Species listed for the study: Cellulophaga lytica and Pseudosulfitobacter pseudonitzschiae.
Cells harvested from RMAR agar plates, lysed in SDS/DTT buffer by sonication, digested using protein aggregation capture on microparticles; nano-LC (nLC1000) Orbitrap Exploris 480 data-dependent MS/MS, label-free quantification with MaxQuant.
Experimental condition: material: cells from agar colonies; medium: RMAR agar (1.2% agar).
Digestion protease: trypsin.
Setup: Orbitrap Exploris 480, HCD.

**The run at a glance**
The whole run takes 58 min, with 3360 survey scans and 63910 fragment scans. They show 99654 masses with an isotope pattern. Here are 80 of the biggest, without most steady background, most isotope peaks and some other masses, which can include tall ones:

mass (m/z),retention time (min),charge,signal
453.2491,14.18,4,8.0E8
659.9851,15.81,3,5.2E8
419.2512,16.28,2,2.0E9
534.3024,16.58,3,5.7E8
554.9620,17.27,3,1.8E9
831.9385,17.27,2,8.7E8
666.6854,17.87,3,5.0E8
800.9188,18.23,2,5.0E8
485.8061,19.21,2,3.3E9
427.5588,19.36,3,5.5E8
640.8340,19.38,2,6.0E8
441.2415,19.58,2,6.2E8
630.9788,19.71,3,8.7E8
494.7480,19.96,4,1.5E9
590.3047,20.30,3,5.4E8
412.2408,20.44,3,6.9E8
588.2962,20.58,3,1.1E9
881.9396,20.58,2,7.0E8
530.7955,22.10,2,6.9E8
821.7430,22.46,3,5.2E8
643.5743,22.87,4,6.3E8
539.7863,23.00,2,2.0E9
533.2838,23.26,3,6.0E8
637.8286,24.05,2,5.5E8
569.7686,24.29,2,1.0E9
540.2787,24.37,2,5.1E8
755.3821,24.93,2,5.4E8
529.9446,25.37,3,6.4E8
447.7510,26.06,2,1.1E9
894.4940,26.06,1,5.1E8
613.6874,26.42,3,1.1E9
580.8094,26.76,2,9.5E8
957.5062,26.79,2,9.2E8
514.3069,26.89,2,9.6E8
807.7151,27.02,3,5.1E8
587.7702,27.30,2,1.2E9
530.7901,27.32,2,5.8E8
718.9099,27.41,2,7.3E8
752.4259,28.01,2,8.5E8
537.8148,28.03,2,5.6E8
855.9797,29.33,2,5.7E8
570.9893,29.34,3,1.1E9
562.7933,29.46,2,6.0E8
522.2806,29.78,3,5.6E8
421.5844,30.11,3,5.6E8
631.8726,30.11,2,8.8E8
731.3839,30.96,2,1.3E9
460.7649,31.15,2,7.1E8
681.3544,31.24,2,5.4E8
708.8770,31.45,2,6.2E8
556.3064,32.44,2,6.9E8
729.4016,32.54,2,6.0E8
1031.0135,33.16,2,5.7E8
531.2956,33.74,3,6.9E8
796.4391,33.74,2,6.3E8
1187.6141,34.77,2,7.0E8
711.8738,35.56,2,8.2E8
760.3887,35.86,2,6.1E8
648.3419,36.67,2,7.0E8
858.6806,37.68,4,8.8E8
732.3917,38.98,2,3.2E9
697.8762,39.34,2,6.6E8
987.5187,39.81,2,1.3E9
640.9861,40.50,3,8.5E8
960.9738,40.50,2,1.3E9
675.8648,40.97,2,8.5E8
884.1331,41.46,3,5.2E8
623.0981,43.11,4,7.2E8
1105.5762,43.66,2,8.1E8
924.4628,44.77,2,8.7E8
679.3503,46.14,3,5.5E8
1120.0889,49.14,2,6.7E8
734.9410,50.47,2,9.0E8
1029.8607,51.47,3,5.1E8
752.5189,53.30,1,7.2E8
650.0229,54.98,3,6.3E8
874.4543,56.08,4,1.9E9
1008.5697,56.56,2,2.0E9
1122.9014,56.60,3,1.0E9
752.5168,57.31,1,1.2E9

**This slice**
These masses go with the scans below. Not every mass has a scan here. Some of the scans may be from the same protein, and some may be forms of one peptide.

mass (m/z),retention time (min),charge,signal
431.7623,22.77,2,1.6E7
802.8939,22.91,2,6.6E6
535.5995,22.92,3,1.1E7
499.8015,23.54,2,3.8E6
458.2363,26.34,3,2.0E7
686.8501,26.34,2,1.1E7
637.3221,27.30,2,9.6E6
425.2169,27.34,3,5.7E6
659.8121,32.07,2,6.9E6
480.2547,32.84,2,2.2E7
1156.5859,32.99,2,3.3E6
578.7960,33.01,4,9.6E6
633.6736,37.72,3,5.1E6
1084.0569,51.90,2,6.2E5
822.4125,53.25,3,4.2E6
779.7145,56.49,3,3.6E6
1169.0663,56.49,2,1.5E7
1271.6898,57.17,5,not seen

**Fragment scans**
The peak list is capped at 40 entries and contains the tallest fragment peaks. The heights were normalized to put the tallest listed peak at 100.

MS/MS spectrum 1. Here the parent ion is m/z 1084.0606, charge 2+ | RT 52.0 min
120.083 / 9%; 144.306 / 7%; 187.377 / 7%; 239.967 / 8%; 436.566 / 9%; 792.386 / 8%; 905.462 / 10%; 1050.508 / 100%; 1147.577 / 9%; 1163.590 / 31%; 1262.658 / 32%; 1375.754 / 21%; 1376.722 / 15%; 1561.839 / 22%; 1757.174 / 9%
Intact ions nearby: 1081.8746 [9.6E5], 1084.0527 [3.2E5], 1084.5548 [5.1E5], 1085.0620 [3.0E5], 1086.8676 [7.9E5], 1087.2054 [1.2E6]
Best hit: VGTANYWLVIPLTFC[+71.0371]ENR (strong, 90%)
Protein: Altronate dehydratase (Celly_0420, F0RIC9)
Peaks accounted for: 1050.508 y8+; 1262.658 y10+; 1163.590 y9+; 1561.839 y12+; 1375.754 y11+; 905.462 b8+; 120.083 imm F; 792.386 b7+

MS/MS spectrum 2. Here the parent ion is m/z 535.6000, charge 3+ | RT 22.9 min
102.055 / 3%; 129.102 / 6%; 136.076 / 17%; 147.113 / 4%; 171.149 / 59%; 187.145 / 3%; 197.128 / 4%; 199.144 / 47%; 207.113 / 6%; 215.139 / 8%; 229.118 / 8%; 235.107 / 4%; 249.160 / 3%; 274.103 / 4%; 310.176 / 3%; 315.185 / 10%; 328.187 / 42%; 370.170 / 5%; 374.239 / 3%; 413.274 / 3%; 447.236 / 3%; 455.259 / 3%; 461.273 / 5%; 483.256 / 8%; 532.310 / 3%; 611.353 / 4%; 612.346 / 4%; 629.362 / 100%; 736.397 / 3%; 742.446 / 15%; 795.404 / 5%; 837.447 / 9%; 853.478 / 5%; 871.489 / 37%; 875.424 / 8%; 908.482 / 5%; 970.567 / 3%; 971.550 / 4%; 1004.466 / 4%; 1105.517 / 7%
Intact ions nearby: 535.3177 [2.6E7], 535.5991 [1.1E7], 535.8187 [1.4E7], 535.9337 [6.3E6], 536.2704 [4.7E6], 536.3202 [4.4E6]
Best hit: IGDTLTEGEELHYK (strong, 90%)
Protein: Peptide chain release factor 3 (prfC, F0RA27)
Peaks accounted for: 136.076 imm Y; 875.424 y7+; 1105.517 y9+; 129.102 y1-H2O+; 1004.466 y8+; 147.113 y1+; 447.236 y3+; 310.176 y2+; 102.055 imm E
Probably co-isolated: VVEIPASNLK (2+), giving 199.144 b2+; 328.187 b3+; 374.239 y3+; 461.273 y4+; 532.310 y5+; 629.362 y6+; 742.446 y7+; 871.489 y8+

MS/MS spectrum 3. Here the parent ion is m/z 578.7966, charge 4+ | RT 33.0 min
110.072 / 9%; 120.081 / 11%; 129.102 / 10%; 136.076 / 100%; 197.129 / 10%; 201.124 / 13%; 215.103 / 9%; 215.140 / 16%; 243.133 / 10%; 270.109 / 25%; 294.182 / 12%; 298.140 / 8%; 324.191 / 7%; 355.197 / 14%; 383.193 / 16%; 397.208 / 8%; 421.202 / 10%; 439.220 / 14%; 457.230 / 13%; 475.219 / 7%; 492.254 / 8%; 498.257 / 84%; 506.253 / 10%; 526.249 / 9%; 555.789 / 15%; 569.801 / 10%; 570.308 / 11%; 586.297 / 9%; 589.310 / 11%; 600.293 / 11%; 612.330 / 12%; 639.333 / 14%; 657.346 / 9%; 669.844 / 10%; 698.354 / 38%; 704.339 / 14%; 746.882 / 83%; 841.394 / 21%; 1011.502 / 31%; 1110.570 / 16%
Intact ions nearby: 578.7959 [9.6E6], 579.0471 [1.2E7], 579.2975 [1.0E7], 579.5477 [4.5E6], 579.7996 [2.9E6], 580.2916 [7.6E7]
Best hit: EIVDISYPGDIVGLHDTGHFK (very strong, 99%)
Protein: Peptide chain release factor 3 (prfC, F0RA27)
Peaks accounted for: 136.076 imm Y; 498.257 y14+++; 746.882 y14++; 698.354 y13++; 1011.502 y9+; 270.109 PGD internal; 841.394 y7+; 215.140 a2+; 383.193 PGDI internal; 1110.570 y10+; 555.789 y10++; 639.333 b6-H2O+; 704.339 y6+; 439.220 b4-H2O+; 201.124 IS internal; 457.230 b4+; 612.330 y11++; 294.182 y2+; 589.310 y5+; 120.081 imm F; 506.253 y9++; 129.102 y1-H2O+; 669.844 y12++; 243.133 b2+; 421.202 y7++; 215.103 VD internal; 657.346 b6+; 110.072 imm H; 324.191 b3-H2O+

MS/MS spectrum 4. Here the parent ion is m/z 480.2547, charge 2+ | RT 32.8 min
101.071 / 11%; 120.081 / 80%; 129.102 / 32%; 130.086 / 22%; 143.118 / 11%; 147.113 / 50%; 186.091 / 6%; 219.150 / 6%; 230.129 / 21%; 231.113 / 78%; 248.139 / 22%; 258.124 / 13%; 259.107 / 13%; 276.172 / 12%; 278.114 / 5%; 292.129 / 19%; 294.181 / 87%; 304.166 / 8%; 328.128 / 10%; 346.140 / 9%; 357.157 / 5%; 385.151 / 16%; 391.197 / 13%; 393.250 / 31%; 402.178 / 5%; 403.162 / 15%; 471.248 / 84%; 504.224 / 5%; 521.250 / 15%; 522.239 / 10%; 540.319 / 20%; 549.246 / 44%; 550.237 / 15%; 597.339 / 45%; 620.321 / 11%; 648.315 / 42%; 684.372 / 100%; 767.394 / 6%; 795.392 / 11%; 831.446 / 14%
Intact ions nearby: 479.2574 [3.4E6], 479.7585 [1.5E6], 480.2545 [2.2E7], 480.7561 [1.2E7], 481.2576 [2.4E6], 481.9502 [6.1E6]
Best hit: QFSGFVFK (very strong, 99%)
Protein: Peptide chain release factor 3 (prfC, F0RA27)
Peaks accounted for: 684.372 y6+; 294.181 y2+; 471.248 parent-H2O++; 120.081 imm F; 147.113 y1+; 597.339 y5+; 549.246 b5-H2O+; 648.315 b6-H2O+; 129.102 y1-H2O+; 393.250 y3+; 130.086 y1-NH3+; 248.139 a2+; 540.319 y4+; 292.129 FSG internal; 403.162 b4-NH3+; 831.446 y7+; 259.107 b2-NH3+; 391.197 SGFV internal; 258.124 b2-H2O+; 276.172 y2-H2O+; 101.071 a1+; 346.140 b3-NH3+; 304.166 GFV internal; 402.178 b4-H2O+

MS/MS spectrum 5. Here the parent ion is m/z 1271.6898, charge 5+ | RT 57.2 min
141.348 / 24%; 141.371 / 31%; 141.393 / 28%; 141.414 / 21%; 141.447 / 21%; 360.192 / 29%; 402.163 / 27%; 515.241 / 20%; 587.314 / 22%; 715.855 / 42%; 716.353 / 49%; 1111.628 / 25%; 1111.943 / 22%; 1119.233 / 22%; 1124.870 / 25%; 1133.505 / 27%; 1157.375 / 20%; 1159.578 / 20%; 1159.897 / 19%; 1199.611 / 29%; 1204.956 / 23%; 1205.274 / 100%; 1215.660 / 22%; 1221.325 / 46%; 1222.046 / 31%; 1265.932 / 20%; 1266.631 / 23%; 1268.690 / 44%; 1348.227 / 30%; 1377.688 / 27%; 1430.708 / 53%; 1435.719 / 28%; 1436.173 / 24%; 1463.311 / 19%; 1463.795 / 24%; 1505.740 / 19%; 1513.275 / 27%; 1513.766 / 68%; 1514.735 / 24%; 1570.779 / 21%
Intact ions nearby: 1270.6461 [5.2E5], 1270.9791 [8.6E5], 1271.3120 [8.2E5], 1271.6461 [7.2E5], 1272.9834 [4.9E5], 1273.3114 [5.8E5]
Best hit: unidentified

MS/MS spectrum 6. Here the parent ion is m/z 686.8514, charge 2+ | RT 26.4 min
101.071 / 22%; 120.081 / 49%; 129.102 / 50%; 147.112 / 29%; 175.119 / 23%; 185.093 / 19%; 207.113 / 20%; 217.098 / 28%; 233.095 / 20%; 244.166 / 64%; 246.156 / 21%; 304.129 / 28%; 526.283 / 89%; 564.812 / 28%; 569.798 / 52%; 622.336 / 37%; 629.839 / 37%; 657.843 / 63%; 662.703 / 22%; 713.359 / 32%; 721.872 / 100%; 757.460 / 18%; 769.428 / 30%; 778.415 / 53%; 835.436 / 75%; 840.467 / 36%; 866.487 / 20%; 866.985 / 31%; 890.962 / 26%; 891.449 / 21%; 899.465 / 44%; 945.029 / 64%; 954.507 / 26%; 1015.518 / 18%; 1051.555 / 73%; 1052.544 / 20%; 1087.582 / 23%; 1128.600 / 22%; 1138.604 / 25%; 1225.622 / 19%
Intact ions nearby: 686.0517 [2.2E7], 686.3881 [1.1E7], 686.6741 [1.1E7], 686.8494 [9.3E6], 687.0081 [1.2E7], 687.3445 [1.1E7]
Best hit: FSSPNAFFAEKK (very strong, 99%)
Protein: Peptide chain release factor 3 (prfC, F0RA27)
Peaks accounted for: 526.283 y9++; 1051.555 y9+; 569.798 y10++; 129.102 y1-H2O+; 120.081 imm F; 840.467 y7+; 769.428 y6+; 147.112 y1+; 304.129 b3-H2O+; 217.098 b2-H2O+; 954.507 y8+; 1138.604 y10+; 207.113 a2+; 1225.622 y11+

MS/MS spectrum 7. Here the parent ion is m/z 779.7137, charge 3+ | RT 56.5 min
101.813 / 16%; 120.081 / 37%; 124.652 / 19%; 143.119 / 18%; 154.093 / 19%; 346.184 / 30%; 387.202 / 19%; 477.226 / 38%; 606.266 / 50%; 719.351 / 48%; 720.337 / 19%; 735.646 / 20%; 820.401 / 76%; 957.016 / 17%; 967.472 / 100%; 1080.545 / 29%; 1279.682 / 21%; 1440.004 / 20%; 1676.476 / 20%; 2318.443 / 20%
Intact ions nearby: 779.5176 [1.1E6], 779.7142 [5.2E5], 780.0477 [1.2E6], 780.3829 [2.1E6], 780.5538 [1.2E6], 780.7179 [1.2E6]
Best hit: GIDQLMDEGVAQLFTLEMNGR (strong, 90%)
Protein: Peptide chain release factor 3 (prfC, F0RA27)
Peaks accounted for: 967.472 y8+; 820.401 y7+; 606.266 y5+; 719.351 y6+; 477.226 y4+; 120.081 imm F; 346.184 y3+; 1080.545 y9+; 143.119 a2+

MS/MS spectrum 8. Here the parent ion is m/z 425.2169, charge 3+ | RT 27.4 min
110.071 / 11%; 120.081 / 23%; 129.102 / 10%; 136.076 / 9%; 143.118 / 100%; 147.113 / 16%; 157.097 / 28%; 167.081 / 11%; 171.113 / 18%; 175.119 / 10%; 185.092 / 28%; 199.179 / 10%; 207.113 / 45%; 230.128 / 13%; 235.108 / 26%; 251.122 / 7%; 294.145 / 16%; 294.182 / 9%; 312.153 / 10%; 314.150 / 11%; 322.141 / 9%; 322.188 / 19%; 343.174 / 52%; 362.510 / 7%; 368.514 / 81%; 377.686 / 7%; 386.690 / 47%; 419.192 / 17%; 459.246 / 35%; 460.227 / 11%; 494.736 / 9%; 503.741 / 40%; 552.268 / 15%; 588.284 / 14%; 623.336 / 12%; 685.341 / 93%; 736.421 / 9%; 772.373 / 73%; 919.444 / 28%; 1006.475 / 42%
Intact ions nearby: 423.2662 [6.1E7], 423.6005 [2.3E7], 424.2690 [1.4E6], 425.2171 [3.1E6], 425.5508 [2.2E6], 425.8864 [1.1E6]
Best hit: GIPSFSPEHFR (very strong, 99%)
Protein: Peptide chain release factor 3 (prfC, F0RA27)
Peaks accounted for: 143.118 a2+; 685.341 y5+; 368.514 y9+++; 772.373 y6+; 343.174 y5++; 386.690 y6++; 207.113 SF-CO internal; 1006.475 y8+; 503.741 y8++; 459.246 y3+; 919.444 y7+; 157.097 PS-CO internal; 185.092 PS internal; 235.108 SF internal; 120.081 imm F; 322.188 y2+; 171.113 b2+; 419.192 PSFS internal; 552.268 y9++; 588.284 y4+; 230.128 y3++; 167.081 PS-H2O internal; 110.071 imm H; 460.227 y7++; 175.119 y1+; 494.736 y8-H2O++; 322.141 SFS internal; 377.686 y6-H2O++

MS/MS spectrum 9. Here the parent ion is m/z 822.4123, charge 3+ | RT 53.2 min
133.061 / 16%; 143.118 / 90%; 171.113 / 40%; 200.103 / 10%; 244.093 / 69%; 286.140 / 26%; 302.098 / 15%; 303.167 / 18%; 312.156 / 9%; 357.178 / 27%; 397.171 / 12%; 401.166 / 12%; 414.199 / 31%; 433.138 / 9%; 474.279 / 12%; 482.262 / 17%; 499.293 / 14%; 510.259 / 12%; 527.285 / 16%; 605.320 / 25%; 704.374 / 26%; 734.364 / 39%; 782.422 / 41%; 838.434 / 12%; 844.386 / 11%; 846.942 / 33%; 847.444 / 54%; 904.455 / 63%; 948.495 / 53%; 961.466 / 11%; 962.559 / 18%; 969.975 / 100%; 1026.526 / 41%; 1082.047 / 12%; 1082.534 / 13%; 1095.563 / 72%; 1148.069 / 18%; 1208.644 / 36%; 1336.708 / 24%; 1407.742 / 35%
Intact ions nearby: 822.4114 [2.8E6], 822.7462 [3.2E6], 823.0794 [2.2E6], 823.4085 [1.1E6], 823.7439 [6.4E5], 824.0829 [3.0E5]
Relative to scan 7, this peptide measures about 128.10 Da heavier. Moved by the same mass: that scan's y3+ to 474.279 (y4+ here), y4+ to 605.320 (y5+ here), y5+ to 734.364 (y6+ here), y6+ to 847.444 (y7+ here), y7+ to 948.495 (y8+ here).
Best hit: GIDQLMDEGVAQLFTLEMNGRK (very strong, 99%)
Protein: Peptide chain release factor 3 (prfC, F0RA27)
Peaks accounted for: 969.975 y17++; 143.118 a2+; 1095.563 y9+; 244.093 DQ internal; 904.455 y16++; 847.444 y7+; 948.495 y8+; 1026.526 y18++; 782.422 y14++; 171.113 b2+; 734.364 y6+; 1208.644 y10+; 1407.742 y12+; 846.942 y15++; 414.199 b4+; 357.178 IDQ internal; 704.374 y12++; 286.140 b3+; 605.320 y5+; 1336.708 y11+; 303.167 y5++; 1148.069 y20++; 527.285 b5+; 302.098 DEG internal; 397.171 b4-NH3+; 510.259 b5-NH3+; 474.279 y4+; 401.166 DEGV internal; 838.434 y15-NH3++; 961.466 y17-NH3++; 200.103 AQ internal; 433.138 MDEG internal

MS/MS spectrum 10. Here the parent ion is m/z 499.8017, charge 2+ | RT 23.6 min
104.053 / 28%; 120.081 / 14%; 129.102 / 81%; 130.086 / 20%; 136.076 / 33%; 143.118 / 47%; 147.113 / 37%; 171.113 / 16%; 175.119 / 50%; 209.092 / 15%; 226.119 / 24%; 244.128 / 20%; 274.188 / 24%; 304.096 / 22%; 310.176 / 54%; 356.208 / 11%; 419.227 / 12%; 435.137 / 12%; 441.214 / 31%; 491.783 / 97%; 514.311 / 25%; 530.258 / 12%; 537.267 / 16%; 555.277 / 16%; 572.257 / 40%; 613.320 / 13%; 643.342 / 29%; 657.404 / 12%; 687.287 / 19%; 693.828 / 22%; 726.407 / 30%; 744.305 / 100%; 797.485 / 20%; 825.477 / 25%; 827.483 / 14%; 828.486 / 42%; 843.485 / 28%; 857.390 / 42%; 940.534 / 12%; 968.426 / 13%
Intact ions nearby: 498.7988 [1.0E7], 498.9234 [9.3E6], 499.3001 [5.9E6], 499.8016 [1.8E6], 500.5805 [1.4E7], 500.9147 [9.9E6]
Best hit: unidentified

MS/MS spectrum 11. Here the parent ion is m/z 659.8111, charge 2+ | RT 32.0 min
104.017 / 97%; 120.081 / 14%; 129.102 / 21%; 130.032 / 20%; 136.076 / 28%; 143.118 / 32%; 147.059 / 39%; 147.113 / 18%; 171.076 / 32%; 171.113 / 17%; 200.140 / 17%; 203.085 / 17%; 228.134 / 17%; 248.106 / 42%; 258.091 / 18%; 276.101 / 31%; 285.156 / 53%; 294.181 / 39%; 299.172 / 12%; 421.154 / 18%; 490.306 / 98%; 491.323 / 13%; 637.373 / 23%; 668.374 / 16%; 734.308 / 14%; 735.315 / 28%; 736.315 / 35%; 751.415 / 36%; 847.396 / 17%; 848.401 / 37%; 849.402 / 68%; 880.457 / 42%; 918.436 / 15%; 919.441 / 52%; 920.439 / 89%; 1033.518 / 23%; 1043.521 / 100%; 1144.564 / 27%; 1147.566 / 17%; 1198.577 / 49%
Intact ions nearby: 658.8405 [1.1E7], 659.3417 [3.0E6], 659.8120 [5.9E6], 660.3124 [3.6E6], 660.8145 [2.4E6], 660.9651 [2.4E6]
Best hit: C[+71.0371]TYENFPVFK (strong, 90%)
Protein: Peptide chain release factor 3 (prfC, F0RA27)
Peaks accounted for: 1043.521 y8+; 490.306 y4+; 880.457 y7+; 248.106 a2+; 147.059 a1+; 294.181 y2+; 751.415 y6+; 276.101 b2+; 136.076 imm Y; 1144.564 y9+; 637.373 y5+; 129.102 y1-H2O+; 147.113 y1+; 258.091 b2-H2O+; 421.154 b3-H2O+; 120.081 imm F

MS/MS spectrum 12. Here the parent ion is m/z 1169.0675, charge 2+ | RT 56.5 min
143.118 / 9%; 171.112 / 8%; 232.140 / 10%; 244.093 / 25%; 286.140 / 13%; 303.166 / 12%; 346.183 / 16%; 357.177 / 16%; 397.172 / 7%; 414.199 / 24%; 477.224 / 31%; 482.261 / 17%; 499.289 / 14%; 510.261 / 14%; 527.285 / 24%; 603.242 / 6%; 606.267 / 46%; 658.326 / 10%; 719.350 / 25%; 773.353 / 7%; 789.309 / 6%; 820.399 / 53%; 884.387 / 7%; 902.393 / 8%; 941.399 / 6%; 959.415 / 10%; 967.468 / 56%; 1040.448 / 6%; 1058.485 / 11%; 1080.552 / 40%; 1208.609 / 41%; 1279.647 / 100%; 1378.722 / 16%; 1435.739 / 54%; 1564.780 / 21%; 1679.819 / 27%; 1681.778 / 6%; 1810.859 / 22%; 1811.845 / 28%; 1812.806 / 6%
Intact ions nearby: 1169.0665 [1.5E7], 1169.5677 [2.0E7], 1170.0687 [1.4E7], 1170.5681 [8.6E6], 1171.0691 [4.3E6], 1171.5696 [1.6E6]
Same neutral mass as scan 7, at another charge and at about the same time. Recurring here: that scan's y3+, y4+, y5+, y6+, y7+, y8+ and y9+.
Best hit: GIDQLMDEGVAQLFTLEMNGR (very strong, 99%)
Protein: Peptide chain release factor 3 (prfC, F0RA27)
Peaks accounted for: 1279.647 y11+; 967.468 y8+; 1435.739 y13+; 820.399 y7+; 606.267 y5+; 1208.609 y10+; 1080.552 y9+; 477.224 y4+; 1679.819 y15+; 719.350 y6+; 244.093 DQ internal; 414.199 b4+; 527.285 b5+; 1810.859 y16+; 1564.780 y14+; 346.183 y3+; 357.177 IDQ internal; 1378.722 y12+; 499.289 a5+; 510.261 b5-NH3+; 286.140 b3+; 1058.485 b10+; 232.140 y2+; 959.415 b9+; 658.326 b6+; 143.118 a2+; 171.112 b2+; 902.393 b8+; 397.172 b4-NH3+; 773.353 b7+; 884.387 b8-H2O+; 941.399 b9-H2O+

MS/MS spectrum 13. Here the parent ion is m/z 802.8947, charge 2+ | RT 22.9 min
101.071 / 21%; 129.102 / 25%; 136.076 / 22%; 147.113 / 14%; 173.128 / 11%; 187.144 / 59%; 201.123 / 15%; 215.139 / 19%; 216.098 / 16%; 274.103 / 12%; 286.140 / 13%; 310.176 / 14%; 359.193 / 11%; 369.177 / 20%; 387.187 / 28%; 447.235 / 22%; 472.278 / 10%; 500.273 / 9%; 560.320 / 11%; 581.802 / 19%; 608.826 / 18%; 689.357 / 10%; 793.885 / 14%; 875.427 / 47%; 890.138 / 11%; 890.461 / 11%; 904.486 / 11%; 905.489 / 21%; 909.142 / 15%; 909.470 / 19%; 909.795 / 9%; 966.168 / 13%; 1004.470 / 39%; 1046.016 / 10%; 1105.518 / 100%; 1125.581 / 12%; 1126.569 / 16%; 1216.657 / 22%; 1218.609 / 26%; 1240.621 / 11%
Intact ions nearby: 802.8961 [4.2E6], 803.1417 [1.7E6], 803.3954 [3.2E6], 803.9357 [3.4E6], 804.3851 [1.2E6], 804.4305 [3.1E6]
The same neutral mass as scan 2, in a different charge state and at about the same time. Recurring here: that scan's y1+, y2+, y3+, y7+, y8+ and y9+.
Best hit: IGDTLTEGEELHYK (very strong, 99%)
Protein: Peptide chain release factor 3 (prfC, F0RA27)
Peaks accounted for: 1105.518 y9+; 187.144 TL-CO internal; 875.427 y7+; 1004.470 y8+; 387.187 b4+; 1218.609 y10+; 129.102 y1-H2O+; 447.235 y3+; 136.076 imm Y; 369.177 b4-H2O+; 215.139 TL internal; 310.176 y2+; 147.113 y1+; 793.885 parent-H2O++; 286.140 b3+; 274.103 GDT internal; 560.320 y4+; 359.193 a4+; 472.278 a5+; 689.357 y5+; 500.273 b5+

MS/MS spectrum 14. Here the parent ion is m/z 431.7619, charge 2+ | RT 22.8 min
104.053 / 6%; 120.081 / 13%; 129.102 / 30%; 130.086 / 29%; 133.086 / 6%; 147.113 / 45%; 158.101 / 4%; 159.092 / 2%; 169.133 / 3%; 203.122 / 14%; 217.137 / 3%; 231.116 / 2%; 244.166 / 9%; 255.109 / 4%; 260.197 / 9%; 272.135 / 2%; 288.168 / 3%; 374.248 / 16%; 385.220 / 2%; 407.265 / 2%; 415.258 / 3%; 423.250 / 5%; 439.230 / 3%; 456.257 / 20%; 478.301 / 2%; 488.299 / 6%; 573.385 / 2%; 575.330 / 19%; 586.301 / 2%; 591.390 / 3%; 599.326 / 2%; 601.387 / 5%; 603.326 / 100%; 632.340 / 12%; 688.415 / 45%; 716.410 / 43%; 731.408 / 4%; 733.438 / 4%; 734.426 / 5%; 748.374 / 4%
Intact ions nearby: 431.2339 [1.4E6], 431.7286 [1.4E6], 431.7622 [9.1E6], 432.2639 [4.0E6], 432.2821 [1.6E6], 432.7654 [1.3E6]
Best hit: DRLAFIK (very strong, 99%)
Protein: Peptide chain release factor 3 (prfC, F0RA27)
Peaks accounted for: 603.326 b5+; 147.113 y1+; 688.415 a6+; 716.410 b6+; 129.102 y1-H2O+; 130.086 y1-NH3+; 456.257 b4+; 575.330 a5+; 374.248 y6++; 120.081 imm F; 260.197 y2+; 488.299 RLAF internal; 423.250 parent-NH3++; 255.109 b2-NH3+; 591.390 y5+; 439.230 b4-NH3+; 586.301 b5-NH3+; 272.135 b2+; 385.220 b3+; 407.265 y3+; 478.301 y4+

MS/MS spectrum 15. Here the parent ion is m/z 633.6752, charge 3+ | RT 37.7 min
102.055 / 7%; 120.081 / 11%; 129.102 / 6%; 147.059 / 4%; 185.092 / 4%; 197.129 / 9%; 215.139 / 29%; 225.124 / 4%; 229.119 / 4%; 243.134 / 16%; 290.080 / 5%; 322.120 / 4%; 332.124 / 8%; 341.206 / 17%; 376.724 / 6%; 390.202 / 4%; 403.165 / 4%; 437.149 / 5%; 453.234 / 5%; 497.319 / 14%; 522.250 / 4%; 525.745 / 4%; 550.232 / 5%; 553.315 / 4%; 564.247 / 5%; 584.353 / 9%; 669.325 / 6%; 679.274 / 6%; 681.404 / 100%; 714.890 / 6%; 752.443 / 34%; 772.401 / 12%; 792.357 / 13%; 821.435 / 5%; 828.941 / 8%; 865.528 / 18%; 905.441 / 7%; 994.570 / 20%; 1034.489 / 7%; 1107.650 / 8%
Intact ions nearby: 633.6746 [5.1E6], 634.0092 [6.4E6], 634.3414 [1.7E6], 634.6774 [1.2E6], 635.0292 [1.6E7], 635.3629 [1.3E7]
Best hit: ELLDC[+71.0371]FIEIAPSPRPK (strong, 90%)
Protein: Peptide chain release factor 3 (prfC, F0RA27)
Peaks accounted for: 681.404 y6+; 752.443 y7+; 215.139 a2+; 994.570 y9+; 865.528 y8+; 341.206 y6++; 243.134 b2+; 497.319 y4+; 792.357 b6+; 772.401 y13++; 120.081 imm F; 584.353 y5+; 828.941 y14++; 1107.650 y10+; 1034.489 b8+; 905.441 b7+; 102.055 a1+; 129.102 y1-H2O+; 376.724 y7++; 714.890 y12++; 290.080 DC[+71.0371] internal; 437.149 DC[+71.0371]F internal; 550.232 LDC[+71.0371]F internal; 564.247 C[+71.0371]FIE internal; 453.234 b4-H2O+; 225.124 b2-H2O+; 322.120 C[+71.0371]F internal; 229.119 LD internal; 185.092 PS internal; 390.202 FIE internal; 403.165 LDC[+71.0371] internal

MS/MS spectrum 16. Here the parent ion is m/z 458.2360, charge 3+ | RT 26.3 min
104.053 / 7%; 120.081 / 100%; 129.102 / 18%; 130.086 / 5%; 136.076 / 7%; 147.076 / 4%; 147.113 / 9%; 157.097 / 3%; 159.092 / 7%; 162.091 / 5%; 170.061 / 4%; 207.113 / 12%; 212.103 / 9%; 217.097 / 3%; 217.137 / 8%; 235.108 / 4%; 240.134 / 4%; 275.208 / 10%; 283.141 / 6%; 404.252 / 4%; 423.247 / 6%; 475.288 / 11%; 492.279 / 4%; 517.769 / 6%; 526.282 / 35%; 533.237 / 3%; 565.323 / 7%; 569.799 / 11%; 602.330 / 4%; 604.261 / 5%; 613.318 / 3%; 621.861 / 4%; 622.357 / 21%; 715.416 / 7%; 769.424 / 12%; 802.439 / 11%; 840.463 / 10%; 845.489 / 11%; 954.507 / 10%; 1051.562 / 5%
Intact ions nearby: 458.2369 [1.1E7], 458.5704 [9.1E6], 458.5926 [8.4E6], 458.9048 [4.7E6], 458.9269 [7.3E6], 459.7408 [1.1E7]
The same neutral mass as scan 6, at another charge and at about the same time. The peaks in common include that scan's y1+, y6+, y7+, y8+, y9+, y9++ and y10++.
Best hit: FSSPNAFFAEKK (very strong, 99%)
Protein: Peptide chain release factor 3 (prfC, F0RA27)
Peaks accounted for: 120.081 imm F; 526.282 y9++; 622.357 y5+; 129.102 y1-H2O+; 207.113 a2+; 769.424 y6+; 475.288 y4+; 569.799 y10++; 275.208 y2+; 840.463 y7+; 954.507 y8+; 147.113 y1+; 212.103 PN internal; 517.769 y9-NH3++; 283.141 PNA internal; 130.086 y1-NH3+; 1051.562 y9+; 235.108 b2+; 404.252 y3+; 533.237 b5+; 613.318 y11++; 217.097 b2-H2O+

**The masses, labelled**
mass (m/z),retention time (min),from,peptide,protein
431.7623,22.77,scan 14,DRLAFIK,prfC
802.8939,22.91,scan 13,IGDTLTEGEELHYK,prfC
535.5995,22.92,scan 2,IGDTLTEGEELHYK,prfC
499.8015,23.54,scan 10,no label,-
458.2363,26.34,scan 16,FSSPNAFFAEKK,prfC
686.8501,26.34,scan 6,FSSPNAFFAEKK,prfC
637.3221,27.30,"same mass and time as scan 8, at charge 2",GIPSFSPEHFR,prfC
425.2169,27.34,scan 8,GIPSFSPEHFR,prfC
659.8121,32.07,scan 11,C[+71.0371]TYENFPVFK,prfC
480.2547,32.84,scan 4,QFSGFVFK,prfC
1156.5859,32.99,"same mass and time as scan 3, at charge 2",EIVDISYPGDIVGLHDTGHFK,prfC
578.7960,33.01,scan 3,EIVDISYPGDIVGLHDTGHFK,prfC
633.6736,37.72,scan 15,ELLDC[+71.0371]FIEIAPSPRPK,prfC
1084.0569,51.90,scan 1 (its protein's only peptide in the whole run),VGTANYWLVIPLTFC[+71.0371]ENR,Altronate dehydratase (F0RIC9) (rests on one peptide)
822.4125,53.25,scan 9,GIDQLMDEGVAQLFTLEMNGRK,prfC
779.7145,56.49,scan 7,GIDQLMDEGVAQLFTLEMNGR,prfC
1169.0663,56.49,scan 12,GIDQLMDEGVAQLFTLEMNGR,prfC
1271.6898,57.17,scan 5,no label,-

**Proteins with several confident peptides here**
- Scans 2, 3, 4, 6, 7, 8, 9, 11, 12, 13, 14, 15 and 16: 10 peptides of Peptide chain release factor 3 (prfC, F0RA27). These scans cover residues 264-279, 292-299, 310-316, 339-396, 412-433 and 458-467 of its 529 residues.